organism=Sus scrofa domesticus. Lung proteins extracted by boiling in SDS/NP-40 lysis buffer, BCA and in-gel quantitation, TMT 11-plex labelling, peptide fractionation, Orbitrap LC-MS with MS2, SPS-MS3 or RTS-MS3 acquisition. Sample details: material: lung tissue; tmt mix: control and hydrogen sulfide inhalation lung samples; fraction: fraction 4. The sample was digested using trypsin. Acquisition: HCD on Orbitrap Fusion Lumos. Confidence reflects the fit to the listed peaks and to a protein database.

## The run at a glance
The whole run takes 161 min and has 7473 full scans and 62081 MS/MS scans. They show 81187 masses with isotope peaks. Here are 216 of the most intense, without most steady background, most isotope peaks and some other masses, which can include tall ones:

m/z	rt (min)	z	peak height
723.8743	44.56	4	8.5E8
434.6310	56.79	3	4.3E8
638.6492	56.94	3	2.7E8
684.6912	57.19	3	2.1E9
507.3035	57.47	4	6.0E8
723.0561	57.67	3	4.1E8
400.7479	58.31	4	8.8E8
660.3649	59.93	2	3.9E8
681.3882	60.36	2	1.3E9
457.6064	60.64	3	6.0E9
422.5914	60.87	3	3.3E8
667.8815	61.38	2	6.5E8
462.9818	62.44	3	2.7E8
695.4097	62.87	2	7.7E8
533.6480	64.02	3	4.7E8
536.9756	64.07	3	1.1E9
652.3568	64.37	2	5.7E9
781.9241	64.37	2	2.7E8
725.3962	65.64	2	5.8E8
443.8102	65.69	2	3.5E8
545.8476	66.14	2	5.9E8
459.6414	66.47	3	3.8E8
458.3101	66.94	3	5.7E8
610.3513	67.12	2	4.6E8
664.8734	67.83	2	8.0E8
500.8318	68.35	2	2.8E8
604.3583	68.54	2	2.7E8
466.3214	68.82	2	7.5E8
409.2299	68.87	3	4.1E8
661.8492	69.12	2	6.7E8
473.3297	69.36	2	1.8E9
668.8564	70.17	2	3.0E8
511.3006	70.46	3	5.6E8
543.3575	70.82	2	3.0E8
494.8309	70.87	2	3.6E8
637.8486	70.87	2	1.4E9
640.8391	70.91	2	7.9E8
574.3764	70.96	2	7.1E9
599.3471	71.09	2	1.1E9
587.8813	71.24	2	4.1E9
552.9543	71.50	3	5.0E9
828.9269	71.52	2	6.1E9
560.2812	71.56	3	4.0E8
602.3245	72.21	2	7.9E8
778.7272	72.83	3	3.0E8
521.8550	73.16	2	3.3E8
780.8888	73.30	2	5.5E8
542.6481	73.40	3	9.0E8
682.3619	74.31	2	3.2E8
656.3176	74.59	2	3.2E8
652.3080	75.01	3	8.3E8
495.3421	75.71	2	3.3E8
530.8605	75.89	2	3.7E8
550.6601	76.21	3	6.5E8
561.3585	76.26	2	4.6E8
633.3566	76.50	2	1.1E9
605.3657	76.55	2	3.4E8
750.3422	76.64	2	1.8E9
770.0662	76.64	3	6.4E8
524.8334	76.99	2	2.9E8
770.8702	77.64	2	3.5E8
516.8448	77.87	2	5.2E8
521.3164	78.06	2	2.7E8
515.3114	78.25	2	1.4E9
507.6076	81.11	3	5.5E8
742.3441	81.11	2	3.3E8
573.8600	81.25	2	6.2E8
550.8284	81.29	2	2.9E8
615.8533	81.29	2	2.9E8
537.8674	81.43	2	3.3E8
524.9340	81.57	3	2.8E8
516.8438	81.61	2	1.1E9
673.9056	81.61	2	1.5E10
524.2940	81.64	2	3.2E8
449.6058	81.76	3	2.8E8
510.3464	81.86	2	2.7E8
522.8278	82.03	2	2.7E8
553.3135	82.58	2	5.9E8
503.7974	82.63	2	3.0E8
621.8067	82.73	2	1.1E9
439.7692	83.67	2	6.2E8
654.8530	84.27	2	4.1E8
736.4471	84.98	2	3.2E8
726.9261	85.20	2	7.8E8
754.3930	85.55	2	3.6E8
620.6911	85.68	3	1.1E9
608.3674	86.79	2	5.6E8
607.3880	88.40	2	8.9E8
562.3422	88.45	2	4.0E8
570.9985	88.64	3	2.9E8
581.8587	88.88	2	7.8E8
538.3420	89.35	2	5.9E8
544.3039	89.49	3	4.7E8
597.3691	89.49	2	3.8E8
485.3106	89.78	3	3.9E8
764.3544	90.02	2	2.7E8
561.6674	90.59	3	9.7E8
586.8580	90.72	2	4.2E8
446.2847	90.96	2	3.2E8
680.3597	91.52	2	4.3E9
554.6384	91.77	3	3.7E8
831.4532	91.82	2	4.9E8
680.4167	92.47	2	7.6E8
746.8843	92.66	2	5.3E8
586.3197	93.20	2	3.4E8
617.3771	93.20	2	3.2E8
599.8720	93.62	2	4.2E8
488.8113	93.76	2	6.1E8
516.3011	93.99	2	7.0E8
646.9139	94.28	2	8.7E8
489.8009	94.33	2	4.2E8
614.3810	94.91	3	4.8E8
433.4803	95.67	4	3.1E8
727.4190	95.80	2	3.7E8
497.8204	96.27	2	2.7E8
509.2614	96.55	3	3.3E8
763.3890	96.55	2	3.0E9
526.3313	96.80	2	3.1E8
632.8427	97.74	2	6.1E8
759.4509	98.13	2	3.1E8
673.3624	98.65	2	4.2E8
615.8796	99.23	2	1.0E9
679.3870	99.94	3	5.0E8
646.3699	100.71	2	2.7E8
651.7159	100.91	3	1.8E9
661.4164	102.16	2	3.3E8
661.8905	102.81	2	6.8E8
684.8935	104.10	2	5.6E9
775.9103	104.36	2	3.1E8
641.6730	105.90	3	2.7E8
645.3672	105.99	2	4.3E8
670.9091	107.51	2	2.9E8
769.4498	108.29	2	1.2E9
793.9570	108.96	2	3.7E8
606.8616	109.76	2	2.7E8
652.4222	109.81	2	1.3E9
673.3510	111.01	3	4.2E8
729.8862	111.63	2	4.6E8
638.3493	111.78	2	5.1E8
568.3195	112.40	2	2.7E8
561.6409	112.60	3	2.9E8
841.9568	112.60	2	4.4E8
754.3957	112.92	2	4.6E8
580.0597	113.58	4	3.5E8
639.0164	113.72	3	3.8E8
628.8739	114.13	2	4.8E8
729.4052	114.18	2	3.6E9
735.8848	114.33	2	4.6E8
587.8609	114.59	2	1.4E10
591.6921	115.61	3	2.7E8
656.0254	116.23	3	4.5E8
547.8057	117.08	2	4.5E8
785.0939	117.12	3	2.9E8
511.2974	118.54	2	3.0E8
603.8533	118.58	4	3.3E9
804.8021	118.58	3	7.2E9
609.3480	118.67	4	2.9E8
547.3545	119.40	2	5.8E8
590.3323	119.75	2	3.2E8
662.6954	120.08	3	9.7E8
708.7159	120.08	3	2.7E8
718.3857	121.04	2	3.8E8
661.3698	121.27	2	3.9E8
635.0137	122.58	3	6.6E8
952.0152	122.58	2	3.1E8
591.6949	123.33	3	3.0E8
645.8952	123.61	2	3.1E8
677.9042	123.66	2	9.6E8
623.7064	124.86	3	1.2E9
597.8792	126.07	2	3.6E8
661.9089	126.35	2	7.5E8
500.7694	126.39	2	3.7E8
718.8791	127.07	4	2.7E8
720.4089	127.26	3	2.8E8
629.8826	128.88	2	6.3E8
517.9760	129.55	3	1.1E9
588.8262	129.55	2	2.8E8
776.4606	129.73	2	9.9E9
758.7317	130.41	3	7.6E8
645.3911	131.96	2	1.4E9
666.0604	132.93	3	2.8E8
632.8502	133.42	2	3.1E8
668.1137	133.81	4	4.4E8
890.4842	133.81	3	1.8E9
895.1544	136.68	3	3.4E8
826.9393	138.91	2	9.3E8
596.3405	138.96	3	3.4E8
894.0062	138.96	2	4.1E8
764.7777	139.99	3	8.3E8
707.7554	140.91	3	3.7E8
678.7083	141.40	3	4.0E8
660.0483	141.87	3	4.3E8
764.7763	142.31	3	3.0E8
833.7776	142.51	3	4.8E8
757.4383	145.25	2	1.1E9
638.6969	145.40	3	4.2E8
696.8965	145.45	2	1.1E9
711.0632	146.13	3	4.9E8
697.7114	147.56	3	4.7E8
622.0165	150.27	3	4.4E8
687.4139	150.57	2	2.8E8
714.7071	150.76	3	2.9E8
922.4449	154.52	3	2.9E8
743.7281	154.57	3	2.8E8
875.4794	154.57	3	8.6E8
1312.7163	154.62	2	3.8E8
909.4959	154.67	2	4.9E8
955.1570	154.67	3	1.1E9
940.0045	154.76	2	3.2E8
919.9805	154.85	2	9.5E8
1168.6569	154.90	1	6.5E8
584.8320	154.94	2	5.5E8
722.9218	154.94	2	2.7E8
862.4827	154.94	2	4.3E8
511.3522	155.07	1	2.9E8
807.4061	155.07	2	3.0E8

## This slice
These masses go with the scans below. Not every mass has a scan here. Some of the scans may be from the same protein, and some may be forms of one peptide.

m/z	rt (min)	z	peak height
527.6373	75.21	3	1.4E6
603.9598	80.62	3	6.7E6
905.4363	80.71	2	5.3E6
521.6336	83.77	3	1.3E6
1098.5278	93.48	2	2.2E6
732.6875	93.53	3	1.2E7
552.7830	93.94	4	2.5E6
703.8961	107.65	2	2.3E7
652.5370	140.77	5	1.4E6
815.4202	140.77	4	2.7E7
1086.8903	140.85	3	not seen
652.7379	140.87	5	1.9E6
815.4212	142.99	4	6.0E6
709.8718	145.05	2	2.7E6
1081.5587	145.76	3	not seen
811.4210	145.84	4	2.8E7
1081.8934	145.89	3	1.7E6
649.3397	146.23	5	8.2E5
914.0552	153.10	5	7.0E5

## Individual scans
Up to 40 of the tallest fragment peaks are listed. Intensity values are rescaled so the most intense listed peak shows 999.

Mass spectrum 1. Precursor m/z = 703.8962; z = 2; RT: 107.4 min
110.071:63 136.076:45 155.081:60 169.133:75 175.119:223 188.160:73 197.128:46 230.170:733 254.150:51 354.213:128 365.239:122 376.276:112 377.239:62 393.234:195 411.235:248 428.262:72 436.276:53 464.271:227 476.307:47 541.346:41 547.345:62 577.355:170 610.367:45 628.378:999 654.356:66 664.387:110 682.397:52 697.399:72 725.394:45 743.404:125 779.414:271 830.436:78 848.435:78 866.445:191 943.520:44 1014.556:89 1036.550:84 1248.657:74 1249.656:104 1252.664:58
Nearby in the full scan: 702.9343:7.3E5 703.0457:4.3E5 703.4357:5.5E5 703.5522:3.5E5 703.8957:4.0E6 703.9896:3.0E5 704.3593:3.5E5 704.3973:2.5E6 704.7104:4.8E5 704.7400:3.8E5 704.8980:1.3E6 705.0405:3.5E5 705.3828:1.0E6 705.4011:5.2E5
Best candidate: [TMT6plex]-YALSN[Deamidated]SIGPVR
Confidence: 0.99
Matched peaks:
- 175.119: y1 +R
- 428.262: y4 +GPV
- 541.346: y5 +I
- 628.378: y6 +S
- 743.404: y7 +N[Deamidated]
- 830.436: y8 +S
- 943.520: y9 +L
- 1014.556: y10 +A
- 393.234: b1 +[TMT6plex]-Y
- 464.271: b2 +A
- 577.355: b3 +L
- 664.387: b4 +S
- 779.414: b5 +N[Deamidated]
- 866.445: b6 +S
- 1036.550: b8 +IG
- 354.213: y3-NH3
- 411.235: y4-NH3
- 610.367: y6-H2O
- 725.394: y7-H2O
- 848.435: b6-H2O
- 365.239: a1
- 436.276: a2
- 155.081: GP internal
- 169.133: PV-CO internal
- 197.128: PV internal
- 254.150: GPV internal
- 136.076: Y immonium
- 230.170: cleaved tag

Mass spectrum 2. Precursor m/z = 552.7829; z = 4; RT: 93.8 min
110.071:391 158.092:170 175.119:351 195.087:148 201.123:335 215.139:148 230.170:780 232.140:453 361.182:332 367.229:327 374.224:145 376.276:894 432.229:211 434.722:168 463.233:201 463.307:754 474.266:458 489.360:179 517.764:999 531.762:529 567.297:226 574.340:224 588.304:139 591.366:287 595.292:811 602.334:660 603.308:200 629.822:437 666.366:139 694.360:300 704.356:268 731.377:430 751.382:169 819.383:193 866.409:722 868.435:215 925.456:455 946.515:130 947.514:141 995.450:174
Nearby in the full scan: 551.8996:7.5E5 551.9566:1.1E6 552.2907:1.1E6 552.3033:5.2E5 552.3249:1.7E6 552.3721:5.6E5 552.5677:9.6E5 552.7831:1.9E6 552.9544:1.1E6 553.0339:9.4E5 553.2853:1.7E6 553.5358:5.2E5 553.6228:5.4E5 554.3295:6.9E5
Best candidate: [TMT6plex]-SGIDEHGHLTIDTELEGR
Confidence: 0.99
Matched peaks:
- 175.119: y1 +R
- 232.140: y2 +G
- 361.182: y3 +E
- 474.266: y4 +L
- 603.308: y5 +E
- 704.356: y6 +T
- 819.383: y7 +D
- 374.224: b2 +[TMT6plex]-SG
- 602.334: b4 +ID
- 731.377: b5 +E
- 868.435: b6 +H
- 434.722: b6(2+)
- 925.456: b7 +G
- 463.233: b7(2+)
- 531.762: b8(2+) +H
- 588.304: b9(2+) +L
- 158.092: y1-NH3
- 629.822: b10-H2O(2+)
- 574.340: a4
- 195.087: HG internal
- 215.139: LT internal
- 110.071: H immonium
- 230.170: cleaved tag

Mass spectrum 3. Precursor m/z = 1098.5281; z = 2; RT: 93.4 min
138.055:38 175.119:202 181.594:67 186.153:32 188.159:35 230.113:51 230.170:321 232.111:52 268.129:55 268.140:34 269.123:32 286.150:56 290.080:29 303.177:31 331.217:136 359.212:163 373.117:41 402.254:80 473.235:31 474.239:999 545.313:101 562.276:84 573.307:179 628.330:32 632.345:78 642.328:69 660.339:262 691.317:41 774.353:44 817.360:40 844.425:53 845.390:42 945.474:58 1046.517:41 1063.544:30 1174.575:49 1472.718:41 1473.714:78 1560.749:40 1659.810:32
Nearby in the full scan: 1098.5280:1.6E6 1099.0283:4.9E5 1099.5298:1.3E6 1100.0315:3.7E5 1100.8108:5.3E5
Best candidate: [TMT6plex]-EDVSPSTTQLAM[Oxidation]EC[Carbamidomethyl]VQR
Confidence: 0.99
Matched peaks:
- 175.119: y1 +R
- 303.177: y2 +Q
- 562.276: y4 +C[Carbamidomethyl]V
- 691.317: y5 +E
- 359.212: b1 +[TMT6plex]-E
- 474.239: b2 +D
- 573.307: b3 +V
- 660.339: b4 +S
- 844.425: b6 +PS
- 945.474: b7 +T
- 1046.517: b8 +T
- 1174.575: b9 +Q
- 286.150: y2-NH3
- 774.353: y6-CH4SO
- 845.390: y7-CH4SO
- 1472.718: y13-CH4SO
- 642.328: b4-H2O
- 331.217: a1
- 545.313: a3
- 632.345: a4
- 230.113: TQ internal
- 290.080: EC[Carbamidomethyl] internal
- 628.330: PSTTQL internal
- 230.170: cleaved tag

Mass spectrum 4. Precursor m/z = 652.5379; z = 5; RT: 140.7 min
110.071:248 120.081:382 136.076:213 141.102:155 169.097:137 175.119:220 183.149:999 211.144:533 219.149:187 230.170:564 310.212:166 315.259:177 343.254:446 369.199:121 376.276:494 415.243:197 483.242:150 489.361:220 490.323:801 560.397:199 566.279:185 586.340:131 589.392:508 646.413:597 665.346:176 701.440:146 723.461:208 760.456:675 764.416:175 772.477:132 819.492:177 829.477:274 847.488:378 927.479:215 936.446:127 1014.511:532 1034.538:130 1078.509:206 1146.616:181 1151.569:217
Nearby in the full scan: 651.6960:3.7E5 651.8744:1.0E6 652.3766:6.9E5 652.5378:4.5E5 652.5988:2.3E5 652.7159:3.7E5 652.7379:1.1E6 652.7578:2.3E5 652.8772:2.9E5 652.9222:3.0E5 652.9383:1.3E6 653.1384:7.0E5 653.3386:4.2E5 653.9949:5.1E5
Best candidate: [TMT6plex]-IFVGNSPAPIVFENTDLHSYVVM[Oxidation]NHGR
Confidence: 0.90
Matched peaks:
- 175.119: y1 +R
- 369.199: y3 +HG
- 483.242: y4 +N
- 1078.509: y9
- 343.254: b1 +[TMT6plex]-I
- 490.323: b2 +F
- 589.392: b3 +V
- 646.413: b4 +G
- 760.456: b5 +N
- 847.488: b6 +S
- 566.279: y5-CH4SO
- 665.346: y6-CH4SO
- 764.416: y7-CH4SO
- 927.479: y8-CH4SO
- 1014.511: y9-CH4SO
- 1151.569: y10-CH4SO
- 829.477: b6-H2O
- 315.259: a1
- 819.492: a6
- 141.102: PA-CO internal
- 169.097: PA internal
- 183.149: PI-CO internal
- 211.144: PI internal
- 310.212: PIV internal
- 110.071: H immonium
- 120.081: F immonium
- 136.076: Y immonium
- 230.170: cleaved tag

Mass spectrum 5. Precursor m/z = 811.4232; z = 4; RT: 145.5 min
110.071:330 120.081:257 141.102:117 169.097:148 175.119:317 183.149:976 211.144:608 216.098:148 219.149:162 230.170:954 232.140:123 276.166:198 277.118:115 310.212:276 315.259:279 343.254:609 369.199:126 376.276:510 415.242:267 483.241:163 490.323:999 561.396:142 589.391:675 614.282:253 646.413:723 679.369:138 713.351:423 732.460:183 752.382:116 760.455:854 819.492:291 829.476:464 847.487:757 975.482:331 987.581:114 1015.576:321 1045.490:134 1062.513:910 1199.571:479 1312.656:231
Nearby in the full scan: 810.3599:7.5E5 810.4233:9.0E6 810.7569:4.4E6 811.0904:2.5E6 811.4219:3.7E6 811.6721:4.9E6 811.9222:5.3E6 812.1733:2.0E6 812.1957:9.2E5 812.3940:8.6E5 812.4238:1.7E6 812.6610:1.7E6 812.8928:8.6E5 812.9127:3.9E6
Compared with scan 4, this peptide measures about 15.99 Da lighter. The peaks in common include scan 4's b2, b3, b4, b5, b6, y1, y3 and y4. Moved by the same mass: that scan's y9 to 1062.513.
Best candidate: [TMT6plex]-IFVGNSPAPIVFENTDLHSYVVMNHGR
Confidence: 0.99
Matched peaks:
- 175.119: y1 +R
- 232.140: y2 +G
- 369.199: y3 +H
- 483.241: y4 +N
- 614.282: y5 +M
- 713.351: y6 +V
- 975.482: y8 +YV
- 1062.513: y9 +S
- 1199.571: y10 +H
- 1312.656: y11 +L
- 343.254: b1 +[TMT6plex]-I
- 490.323: b2 +F
- 589.391: b3 +V
- 646.413: b4 +G
- 760.455: b5 +N
- 847.487: b6 +S
- 1015.576: b8 +PA
- 1045.490: y9-NH3
- 829.476: b6-H2O
- 315.259: a1
- 561.396: a3
- 732.460: a5
- 819.492: a6
- 987.581: a8
- 141.102: PA-CO internal
- 169.097: PA internal
- 183.149: PI-CO internal
- 211.144: PI internal
- 216.098: NT internal
- 277.118: FE internal
- 310.212: PIV internal
- 110.071: H immonium
- 120.081: F immonium
- 230.170: cleaved tag

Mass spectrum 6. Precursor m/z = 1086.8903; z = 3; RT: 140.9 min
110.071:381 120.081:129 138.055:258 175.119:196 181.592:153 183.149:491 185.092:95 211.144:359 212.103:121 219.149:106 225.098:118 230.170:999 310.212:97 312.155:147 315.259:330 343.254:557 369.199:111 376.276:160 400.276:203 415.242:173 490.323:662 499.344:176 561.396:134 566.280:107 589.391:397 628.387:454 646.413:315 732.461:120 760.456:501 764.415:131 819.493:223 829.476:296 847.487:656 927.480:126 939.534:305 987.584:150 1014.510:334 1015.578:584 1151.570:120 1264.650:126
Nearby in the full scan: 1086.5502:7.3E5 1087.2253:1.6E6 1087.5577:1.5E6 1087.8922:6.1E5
The same neutral mass as scan 4, at another charge and at about the same time. The peaks in common include scan 4's b1, b2, b3, b4, b5, b6, y1 and y3.
Best candidate: [TMT6plex]-IFVGNSPAPIVFENTDLHSYVVM[Oxidation]NHGR
Confidence: 0.90
Matched peaks:
- 175.119: y1 +R
- 369.199: y3 +HG
- 343.254: b1 +[TMT6plex]-I
- 490.323: b2 +F
- 589.391: b3 +V
- 646.413: b4 +G
- 760.456: b5 +N
- 847.487: b6 +S
- 1015.578: b8 +PA
- 566.280: y5-CH4SO
- 764.415: y7-CH4SO
- 927.480: y8-CH4SO
- 1014.510: y9-CH4SO
- 1151.570: y10-CH4SO
- 1264.650: y11-CH4SO
- 829.476: b6-H2O
- 315.259: a1
- 561.396: a3
- 732.461: a5
- 819.493: a6
- 987.584: a8
- 183.149: PI-CO internal
- 185.092: SP internal
- 211.144: PI internal
- 225.098: HS internal
- 310.212: PIV internal
- 110.071: H immonium
- 120.081: F immonium
- 230.170: cleaved tag

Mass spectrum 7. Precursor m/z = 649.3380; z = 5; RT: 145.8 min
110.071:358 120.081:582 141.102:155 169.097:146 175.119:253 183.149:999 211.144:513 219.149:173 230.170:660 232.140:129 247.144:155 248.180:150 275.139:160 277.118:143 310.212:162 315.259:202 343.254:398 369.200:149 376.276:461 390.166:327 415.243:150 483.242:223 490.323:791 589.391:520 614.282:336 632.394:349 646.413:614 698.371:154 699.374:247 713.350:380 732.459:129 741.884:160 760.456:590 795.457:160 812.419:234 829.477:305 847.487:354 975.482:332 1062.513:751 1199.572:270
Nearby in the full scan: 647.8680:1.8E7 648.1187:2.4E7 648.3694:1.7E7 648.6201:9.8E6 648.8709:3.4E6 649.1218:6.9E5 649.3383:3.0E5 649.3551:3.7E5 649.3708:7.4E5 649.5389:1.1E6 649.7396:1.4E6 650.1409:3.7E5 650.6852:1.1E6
The same neutral mass as scan 5, at another charge and at about the same time. Recurring here: scan 5's y2, y3, y4, y5, y6, y8, y9 and y10.
Best candidate: [TMT6plex]-IFVGNSPAPIVFENTDLHSYVVMNHGR
Confidence: 0.99
Matched peaks:
- 175.119: y1 +R
- 232.140: y2 +G
- 369.200: y3 +H
- 483.242: y4 +N
- 614.282: y5 +M
- 713.350: y6 +V
- 812.419: y7 +V
- 975.482: y8 +Y
- 1062.513: y9 +S
- 1199.572: y10 +H
- 343.254: b1 +[TMT6plex]-I
- 490.323: b2 +F
- 589.391: b3 +V
- 646.413: b4 +G
- 760.456: b5 +N
- 847.487: b6 +S
- 829.477: b6-H2O
- 315.259: a1
- 732.459: a5
- 141.102: PA-CO internal
- 169.097: PA internal
- 183.149: PI-CO internal
- 211.144: PI internal
- 219.149: FV-CO internal
- 247.144: FV internal
- 277.118: FE internal
- 310.212: PIV internal
- 110.071: H immonium
- 120.081: F immonium
- 230.170: cleaved tag

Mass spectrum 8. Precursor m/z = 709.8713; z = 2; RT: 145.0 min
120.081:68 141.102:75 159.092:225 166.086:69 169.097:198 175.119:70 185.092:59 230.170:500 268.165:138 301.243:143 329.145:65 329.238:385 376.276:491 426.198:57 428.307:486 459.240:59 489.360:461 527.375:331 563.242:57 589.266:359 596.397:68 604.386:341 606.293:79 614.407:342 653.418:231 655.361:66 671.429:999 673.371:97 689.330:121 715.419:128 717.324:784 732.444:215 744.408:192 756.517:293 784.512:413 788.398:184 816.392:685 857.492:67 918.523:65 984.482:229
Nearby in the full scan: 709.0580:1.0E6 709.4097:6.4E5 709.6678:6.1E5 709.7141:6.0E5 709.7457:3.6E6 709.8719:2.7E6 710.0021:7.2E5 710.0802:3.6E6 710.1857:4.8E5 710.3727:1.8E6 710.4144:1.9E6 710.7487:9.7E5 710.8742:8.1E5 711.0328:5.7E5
Best candidate: [TMT6plex]-DEDQVPAVVAF
Confidence: 0.98
Matched peaks:
- 166.086: y1 +F
- 589.266: b3 +[TMT6plex]-DED
- 717.324: b4 +Q
- 816.392: b5 +V
- 984.482: b7 +PA
- 689.330: a4
- 788.398: a5
- 268.165: VPA internal
- 120.081: F immonium
- 230.170: cleaved tag

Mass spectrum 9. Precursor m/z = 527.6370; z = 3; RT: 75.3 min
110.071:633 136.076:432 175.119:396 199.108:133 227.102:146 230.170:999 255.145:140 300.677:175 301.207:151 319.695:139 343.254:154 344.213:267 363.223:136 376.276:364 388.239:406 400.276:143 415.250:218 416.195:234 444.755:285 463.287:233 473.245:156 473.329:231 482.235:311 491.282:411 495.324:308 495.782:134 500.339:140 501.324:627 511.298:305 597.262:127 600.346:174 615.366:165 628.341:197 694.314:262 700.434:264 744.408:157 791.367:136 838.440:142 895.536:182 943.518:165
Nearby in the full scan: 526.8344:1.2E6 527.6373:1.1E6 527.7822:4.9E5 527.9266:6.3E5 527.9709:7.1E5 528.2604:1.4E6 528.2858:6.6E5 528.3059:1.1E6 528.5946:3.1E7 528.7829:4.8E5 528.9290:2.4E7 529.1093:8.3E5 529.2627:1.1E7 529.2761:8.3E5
Best candidate: [TMT6plex]-ASLHGGEPTTILR
Confidence: 0.99
Matched peaks:
- 175.119: y1 +R
- 700.434: y6
- 943.518: y9 +GGE
- 301.207: b1 +[TMT6plex]-A
- 388.239: b2 +S
- 501.324: b3 +L
- 319.695: b4(2+) +H
- 473.329: a3
- 110.071: H immonium
- 230.170: cleaved tag
Probably co-isolated: [TMT6plex]-GAGLSEPETPAAPR, 3+, precursor 527.95. Ions: b3 415.250, y5 511.298, b5 615.366, b6 744.408, y8 838.440

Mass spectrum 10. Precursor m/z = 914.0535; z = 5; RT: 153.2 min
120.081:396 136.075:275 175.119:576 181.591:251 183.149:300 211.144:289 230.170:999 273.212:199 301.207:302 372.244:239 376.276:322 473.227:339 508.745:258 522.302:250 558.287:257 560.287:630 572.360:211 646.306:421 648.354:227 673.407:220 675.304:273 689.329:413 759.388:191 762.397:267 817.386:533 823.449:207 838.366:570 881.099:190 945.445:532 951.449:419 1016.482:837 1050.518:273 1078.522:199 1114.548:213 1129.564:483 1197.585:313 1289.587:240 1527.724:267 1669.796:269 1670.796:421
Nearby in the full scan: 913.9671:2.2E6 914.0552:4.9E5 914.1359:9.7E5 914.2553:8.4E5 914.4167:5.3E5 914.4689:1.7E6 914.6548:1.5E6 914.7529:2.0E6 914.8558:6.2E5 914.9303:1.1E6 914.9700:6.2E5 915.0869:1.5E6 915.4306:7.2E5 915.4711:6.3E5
Best candidate: [TMT6plex]-QTITFQEC[Carbamidomethyl]VHDDSRPALPSTQQLSVDSVFVLYNQEER
Confidence: 0.90
Matched peaks:
- 175.119: y1 +R
- 675.304: y5
- 838.366: y6 +Y
- 951.449: y7 +L
- 1050.518: y8 +V
- 1197.585: y9 +F
- 572.360: b3 +[TMT6plex]-QTI
- 673.407: b4 +T
- 1114.548: b17(2+)
- 881.099: b21(3+)
- 120.081: F immonium
- 136.075: Y immonium
- 230.170: cleaved tag

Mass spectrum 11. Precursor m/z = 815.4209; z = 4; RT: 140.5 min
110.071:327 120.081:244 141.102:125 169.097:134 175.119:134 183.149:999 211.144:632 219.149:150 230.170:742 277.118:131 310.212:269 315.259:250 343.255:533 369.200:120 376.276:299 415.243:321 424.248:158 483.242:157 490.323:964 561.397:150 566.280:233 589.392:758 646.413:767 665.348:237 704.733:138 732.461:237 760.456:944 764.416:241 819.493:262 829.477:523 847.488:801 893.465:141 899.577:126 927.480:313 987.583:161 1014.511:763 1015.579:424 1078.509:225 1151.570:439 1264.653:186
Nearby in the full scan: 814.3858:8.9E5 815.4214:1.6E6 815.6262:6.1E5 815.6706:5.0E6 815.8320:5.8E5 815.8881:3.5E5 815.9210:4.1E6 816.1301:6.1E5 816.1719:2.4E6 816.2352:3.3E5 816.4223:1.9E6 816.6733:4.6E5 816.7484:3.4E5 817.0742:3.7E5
The same neutral mass as scan 4, in a different charge state and at about the same time. Shared peaks include that scan's b3, b4, b5, b6, y1, y3, y4 and y9.
Best candidate: [TMT6plex]-IFVGNSPAPIVFENTDLHSYVVM[Oxidation]NHGR
Confidence: 0.90
Matched peaks:
- 175.119: y1 +R
- 369.200: y3 +HG
- 483.242: y4 +N
- 1078.509: y9
- 343.255: b1 +[TMT6plex]-I
- 490.323: b2 +F
- 589.392: b3 +V
- 646.413: b4 +G
- 760.456: b5 +N
- 847.488: b6 +S
- 1015.579: b8 +PA
- 566.280: y5-CH4SO
- 665.348: y6-CH4SO
- 764.416: y7-CH4SO
- 927.480: y8-CH4SO
- 1014.511: y9-CH4SO
- 1151.570: y10-CH4SO
- 1264.653: y11-CH4SO
- 829.477: b6-H2O
- 315.259: a1
- 561.397: a3
- 732.461: a5
- 819.493: a6
- 987.583: a8
- 141.102: PA-CO internal
- 169.097: PA internal
- 183.149: PI-CO internal
- 211.144: PI internal
- 277.118: FE internal
- 310.212: PIV internal
- 110.071: H immonium
- 120.081: F immonium
- 230.170: cleaved tag

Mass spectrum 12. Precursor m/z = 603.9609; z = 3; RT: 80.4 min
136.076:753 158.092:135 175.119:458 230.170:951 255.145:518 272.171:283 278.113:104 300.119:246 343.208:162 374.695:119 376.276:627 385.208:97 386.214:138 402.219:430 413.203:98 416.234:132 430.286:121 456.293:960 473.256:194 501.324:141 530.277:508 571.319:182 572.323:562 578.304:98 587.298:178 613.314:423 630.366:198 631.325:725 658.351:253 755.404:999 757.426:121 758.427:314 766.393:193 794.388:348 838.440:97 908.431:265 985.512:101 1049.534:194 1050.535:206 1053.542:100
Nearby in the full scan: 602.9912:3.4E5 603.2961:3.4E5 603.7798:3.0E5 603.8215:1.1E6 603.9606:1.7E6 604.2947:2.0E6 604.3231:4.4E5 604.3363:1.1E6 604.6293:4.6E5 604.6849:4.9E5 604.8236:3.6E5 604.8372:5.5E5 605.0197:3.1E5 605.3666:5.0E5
Best candidate: [TMT6plex]-GDAGTYNM[Oxidation]PSDLAPR
Confidence: 0.99
Matched peaks:
- 175.119: y1 +R
- 272.171: y2 +P
- 343.208: y3 +A
- 456.293: y4 +L
- 571.319: y5 +D
- 658.351: y6 +S
- 755.404: y7 +P
- 402.219: b2 +[TMT6plex]-GD
- 473.256: b3 +A
- 530.277: b4 +G
- 631.325: b5 +T
- 794.388: b6 +Y
- 908.431: b7 +N
- 158.092: y1-NH3
- 255.145: y2-NH3
- 838.440: y8-CH4SO
- 613.314: b5-H2O
- 766.393: a6
- 278.113: YN internal
- 300.119: PSD internal
- 413.203: PSDL internal
- 136.076: Y immonium
- 230.170: cleaved tag

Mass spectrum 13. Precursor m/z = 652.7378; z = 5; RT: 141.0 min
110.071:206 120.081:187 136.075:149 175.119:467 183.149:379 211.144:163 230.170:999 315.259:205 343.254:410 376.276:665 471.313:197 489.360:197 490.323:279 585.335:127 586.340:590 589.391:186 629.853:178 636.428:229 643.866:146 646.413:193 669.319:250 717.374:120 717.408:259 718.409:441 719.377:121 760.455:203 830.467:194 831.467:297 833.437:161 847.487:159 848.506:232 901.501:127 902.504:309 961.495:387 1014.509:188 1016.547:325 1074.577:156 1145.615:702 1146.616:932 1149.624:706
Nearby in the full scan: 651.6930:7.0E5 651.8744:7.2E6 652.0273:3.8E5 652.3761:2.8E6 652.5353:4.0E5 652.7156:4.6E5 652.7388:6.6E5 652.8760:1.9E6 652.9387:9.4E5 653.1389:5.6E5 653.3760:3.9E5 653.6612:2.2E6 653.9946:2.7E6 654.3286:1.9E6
Best candidate: [TMT6plex]-IFVGNSPAPIVFENTDLHSYVVM[Oxidation]NHGR at M+1
Confidence: 0.75
Other candidates: [TMT6plex]-IFVGNSPAP[Oxidation]IVFENTDLHSYVVMNHGR at M+1, 0.05; [TMT6plex]-IFVGNSP[Oxidation]APIVFENTDLHSYVVMNHGR at M+1, 0.05
Too few site-determining ions to place the modification firmly.
Matched peaks under the best match:
- 175.119: y1 +R
- 343.254: b1 +[TMT6plex]-I
- 490.323: b2 +F
- 589.391: b3 +V
- 646.413: b4 +G
- 760.455: b5 +N
- 847.487: b6 +S
- 1014.509: y9-CH4SO
- 830.467: b6-NH3
- 315.259: a1
- 110.071: H immonium
- 120.081: F immonium
- 136.075: Y immonium
- 230.170: cleaved tag
- 831.467: b6-NH3+i

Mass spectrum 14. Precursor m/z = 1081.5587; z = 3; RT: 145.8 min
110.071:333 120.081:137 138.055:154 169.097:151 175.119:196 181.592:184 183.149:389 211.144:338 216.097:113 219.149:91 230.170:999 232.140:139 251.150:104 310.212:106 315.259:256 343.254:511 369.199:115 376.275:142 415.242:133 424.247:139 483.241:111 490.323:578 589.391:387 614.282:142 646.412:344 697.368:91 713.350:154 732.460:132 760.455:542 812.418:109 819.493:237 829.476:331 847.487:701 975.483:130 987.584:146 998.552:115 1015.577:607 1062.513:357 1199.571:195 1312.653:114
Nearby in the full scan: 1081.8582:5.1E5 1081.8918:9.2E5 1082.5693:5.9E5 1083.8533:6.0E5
The same neutral mass as scan 7, in a different charge state and at about the same time. Recurring here: that scan's y3, y4, y5, y6, y7, y8, y9 and y10.
Best candidate: [TMT6plex]-IFVGNSPAPIVFENTDLHSYVVMNHGR
Confidence: 0.99
Matched peaks:
- 175.119: y1 +R
- 232.140: y2 +G
- 369.199: y3 +H
- 483.241: y4 +N
- 614.282: y5 +M
- 713.350: y6 +V
- 812.418: y7 +V
- 975.483: y8 +Y
- 1062.513: y9 +S
- 1199.571: y10 +H
- 1312.653: y11 +L
- 343.254: b1 +[TMT6plex]-I
- 490.323: b2 +F
- 589.391: b3 +V
- 646.412: b4 +G
- 760.455: b5 +N
- 847.487: b6 +S
- 1015.577: b8 +PA
- 829.476: b6-H2O
- 998.552: b8-NH3
- 315.259: a1
- 732.460: a5
- 819.493: a6
- 987.584: a8
- 169.097: PA internal
- 183.149: PI-CO internal
- 211.144: PI internal
- 216.097: NT internal
- 251.150: LH internal
- 310.212: PIV internal
- 110.071: H immonium
- 120.081: F immonium
- 230.170: cleaved tag

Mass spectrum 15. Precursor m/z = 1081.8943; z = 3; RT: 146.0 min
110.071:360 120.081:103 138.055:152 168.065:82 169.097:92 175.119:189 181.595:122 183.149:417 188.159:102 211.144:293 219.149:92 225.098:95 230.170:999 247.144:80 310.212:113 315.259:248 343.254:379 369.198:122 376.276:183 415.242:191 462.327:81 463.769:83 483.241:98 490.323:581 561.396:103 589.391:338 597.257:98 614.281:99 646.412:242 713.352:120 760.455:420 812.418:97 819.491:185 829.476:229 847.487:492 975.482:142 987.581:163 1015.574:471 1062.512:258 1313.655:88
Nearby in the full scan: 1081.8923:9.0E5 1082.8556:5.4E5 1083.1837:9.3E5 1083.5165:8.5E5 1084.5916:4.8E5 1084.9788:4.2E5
Best candidate: [TMT6plex]-IFVGNSPAPIVFENTDLHSYVVMNHGR at M+1
Confidence: 0.99
Matched peaks:
- 175.119: y1 +R
- 369.198: y3 +HG
- 483.241: y4 +N
- 614.281: y5 +M
- 713.352: y6 +V
- 812.418: y7 +V
- 975.482: y8 +Y
- 1062.512: y9 +S
- 343.254: b1 +[TMT6plex]-I
- 490.323: b2 +F
- 589.391: b3 +V
- 646.412: b4 +G
- 760.455: b5 +N
- 847.487: b6 +S
- 1015.574: b8 +PA
- 597.257: y5-NH3
- 829.476: b6-H2O
- 315.259: a1
- 462.327: a2
- 561.396: a3
- 819.491: a6
- 987.581: a8
- 169.097: PA internal
- 183.149: PI-CO internal
- 211.144: PI internal
- 219.149: FV-CO internal
- 225.098: HS internal
- 247.144: FV internal
- 310.212: PIV internal
- 110.071: H immonium
- 120.081: F immonium
- 230.170: cleaved tag

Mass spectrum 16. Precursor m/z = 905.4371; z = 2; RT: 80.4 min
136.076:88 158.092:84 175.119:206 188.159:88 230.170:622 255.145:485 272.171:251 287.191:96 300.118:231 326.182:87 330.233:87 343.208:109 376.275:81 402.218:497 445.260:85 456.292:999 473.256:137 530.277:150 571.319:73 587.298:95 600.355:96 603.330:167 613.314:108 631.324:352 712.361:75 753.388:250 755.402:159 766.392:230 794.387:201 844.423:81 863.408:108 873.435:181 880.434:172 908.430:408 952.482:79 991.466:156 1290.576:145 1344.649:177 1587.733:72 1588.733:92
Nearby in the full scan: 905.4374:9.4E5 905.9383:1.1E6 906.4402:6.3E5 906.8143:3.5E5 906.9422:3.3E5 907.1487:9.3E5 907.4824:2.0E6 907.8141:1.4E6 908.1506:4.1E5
Same neutral mass as scan 12, at another charge and at about the same time. Shared peaks include that scan's b6, b7, y1, y2, y3, y4, y5 and y7.
Best candidate: [TMT6plex]-GDAGTYNM[Oxidation]PSDLAPR
Confidence: 0.99
Matched peaks:
- 175.119: y1 +R
- 272.171: y2 +P
- 343.208: y3 +A
- 456.292: y4 +L
- 571.319: y5 +D
- 755.402: y7 +PS
- 287.191: b1 +[TMT6plex]-G
- 402.218: b2 +D
- 473.256: b3 +A
- 530.277: b4 +G
- 631.324: b5 +T
- 794.387: b6 +Y
- 908.430: b7 +N
- 158.092: y1-NH3
- 255.145: y2-NH3
- 326.182: y3-NH3
- 952.482: y9-CH4SO
- 1344.649: y13-CH4SO
- 613.314: b5-H2O
- 991.466: b8-CH4SO
- 1290.576: b11-CH4SO
- 445.260: a3
- 603.330: a5
- 766.392: a6
- 880.434: a7
- 873.435: precursor-CH4SO(2+)
- 300.118: PSD internal
- 136.076: Y immonium
- 230.170: cleaved tag

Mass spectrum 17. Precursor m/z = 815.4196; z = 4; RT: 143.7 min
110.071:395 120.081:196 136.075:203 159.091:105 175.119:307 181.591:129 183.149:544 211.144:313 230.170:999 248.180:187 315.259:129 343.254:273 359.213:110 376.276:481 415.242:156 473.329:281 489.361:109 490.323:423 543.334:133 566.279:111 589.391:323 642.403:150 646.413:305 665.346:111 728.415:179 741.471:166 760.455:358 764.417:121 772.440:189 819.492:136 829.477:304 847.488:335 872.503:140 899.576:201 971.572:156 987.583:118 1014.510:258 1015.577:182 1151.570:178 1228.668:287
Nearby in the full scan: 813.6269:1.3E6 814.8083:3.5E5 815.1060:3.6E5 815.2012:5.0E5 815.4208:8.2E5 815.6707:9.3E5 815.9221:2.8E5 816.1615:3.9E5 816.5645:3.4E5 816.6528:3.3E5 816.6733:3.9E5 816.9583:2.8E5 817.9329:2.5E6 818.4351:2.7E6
Same neutral mass as scan 6, at another charge, but 3 min later. Shared peaks include scan 6's b1, b2, b3, b4, b5, b6, b8 and y1.
Best candidate: [TMT6plex]-IFVGNSPAPIVFENTDLHSYVVM[Oxidation]NHGR
Confidence: 0.90
Matched peaks:
- 175.119: y1 +R
- 343.254: b1 +[TMT6plex]-I
- 490.323: b2 +F
- 589.391: b3 +V
- 646.413: b4 +G
- 760.455: b5 +N
- 847.488: b6 +S
- 1015.577: b8 +PA
- 566.279: y5-CH4SO
- 665.346: y6-CH4SO
- 764.417: y7-CH4SO
- 1014.510: y9-CH4SO
- 1151.570: y10-CH4SO
- 829.477: b6-H2O
- 315.259: a1
- 819.492: a6
- 987.583: a8
- 110.071: H immonium
- 120.081: F immonium
- 136.075: Y immonium
- 230.170: cleaved tag

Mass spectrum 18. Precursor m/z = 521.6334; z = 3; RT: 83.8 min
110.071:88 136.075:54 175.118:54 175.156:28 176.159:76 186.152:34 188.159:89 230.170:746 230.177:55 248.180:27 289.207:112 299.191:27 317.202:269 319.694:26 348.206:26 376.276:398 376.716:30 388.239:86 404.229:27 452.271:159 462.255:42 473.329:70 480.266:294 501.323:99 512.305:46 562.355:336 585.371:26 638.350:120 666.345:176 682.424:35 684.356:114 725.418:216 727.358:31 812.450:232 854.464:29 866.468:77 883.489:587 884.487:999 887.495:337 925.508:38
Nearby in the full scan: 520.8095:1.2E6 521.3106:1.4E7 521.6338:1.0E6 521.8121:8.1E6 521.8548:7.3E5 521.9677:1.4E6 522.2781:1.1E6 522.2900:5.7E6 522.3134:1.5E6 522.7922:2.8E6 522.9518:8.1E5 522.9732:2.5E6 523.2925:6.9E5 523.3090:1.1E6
Best candidate: [TMT6plex]-ASLHGGEPT[Dehydrated]TILR
Confidence: 0.15
Other candidates: [TMT6plex]-ASLHGGEPTT[Dehydrated]ILR, 0.15
Too few site-determining ions to place the modification firmly.
Matched peaks under the best match:
- 175.118: y1 +R
- 585.371: y5
- 682.424: y6 +P
- 925.508: y9 +GGE
- 388.239: b2 +[TMT6plex]-AS
- 501.323: b3 +L
- 319.694: b4(2+) +H
- 348.206: b5(2+) +G
- 376.716: b6(2+) +G
- 638.350: b11(2+)
- 473.329: a3
- 110.071: H immonium
- 230.170: cleaved tag

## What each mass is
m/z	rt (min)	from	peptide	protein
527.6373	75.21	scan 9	[TMT6plex]-ASLHGGEPTTILR	NID1
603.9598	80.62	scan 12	[TMT6plex]-GDAGTYNM[Oxidation]PSDLAPR	NID1
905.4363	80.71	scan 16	[TMT6plex]-GDAGTYNM[Oxidation]PSDLAPR	NID1
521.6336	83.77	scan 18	[TMT6plex]-ASLHGGEPT[Dehydrated]TILR (only a guess)	NID1, if the peptide is right
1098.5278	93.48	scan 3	[TMT6plex]-EDVSPSTTQLAM[Oxidation]EC[Carbamidomethyl]VQR	NID1
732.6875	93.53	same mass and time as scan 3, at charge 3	[TMT6plex]-EDVSPSTTQLAM[Oxidation]EC[Carbamidomethyl]VQR	NID1
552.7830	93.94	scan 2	[TMT6plex]-SGIDEHGHLTIDTELEGR	NID1
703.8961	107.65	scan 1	[TMT6plex]-YALSN[Deamidated]SIGPVR	NID1
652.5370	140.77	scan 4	[TMT6plex]-IFVGNSPAPIVFENTDLHSYVVM[Oxidation]NHGR	NID1
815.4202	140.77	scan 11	[TMT6plex]-IFVGNSPAPIVFENTDLHSYVVM[Oxidation]NHGR	NID1
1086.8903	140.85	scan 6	[TMT6plex]-IFVGNSPAPIVFENTDLHSYVVM[Oxidation]NHGR	NID1
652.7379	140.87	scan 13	[TMT6plex]-IFVGNSPAPIVFENTDLHSYVVM[Oxidation]NHGR at M+1 (site uncertain)	NID1
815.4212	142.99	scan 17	[TMT6plex]-IFVGNSPAPIVFENTDLHSYVVM[Oxidation]NHGR	NID1
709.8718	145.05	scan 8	[TMT6plex]-DEDQVPAVVAF	NID1
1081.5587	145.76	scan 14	[TMT6plex]-IFVGNSPAPIVFENTDLHSYVVMNHGR	NID1
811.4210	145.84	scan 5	[TMT6plex]-IFVGNSPAPIVFENTDLHSYVVMNHGR	NID1
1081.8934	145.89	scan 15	[TMT6plex]-IFVGNSPAPIVFENTDLHSYVVMNHGR at M+1	NID1
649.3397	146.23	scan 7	[TMT6plex]-IFVGNSPAPIVFENTDLHSYVVMNHGR	NID1
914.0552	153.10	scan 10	[TMT6plex]-QTITFQEC[Carbamidomethyl]VHDDSRPALPSTQQLSVDSVFVLYNQEER	NID1

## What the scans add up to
- Scans 1, 2, 3, 4, 5, 6, 7, 8, 9, 10, 11, 12, 13, 14, 15, 16 and 17: 8 peptides of Nidogen-1 (NID1, F1RGY5). These scans cover residues 124-140, 211-221, 318-332, 439-465, 535-552, 608-644, 648-658 and 999-1011 of its 1309 residues. Scan 18 may belong here too.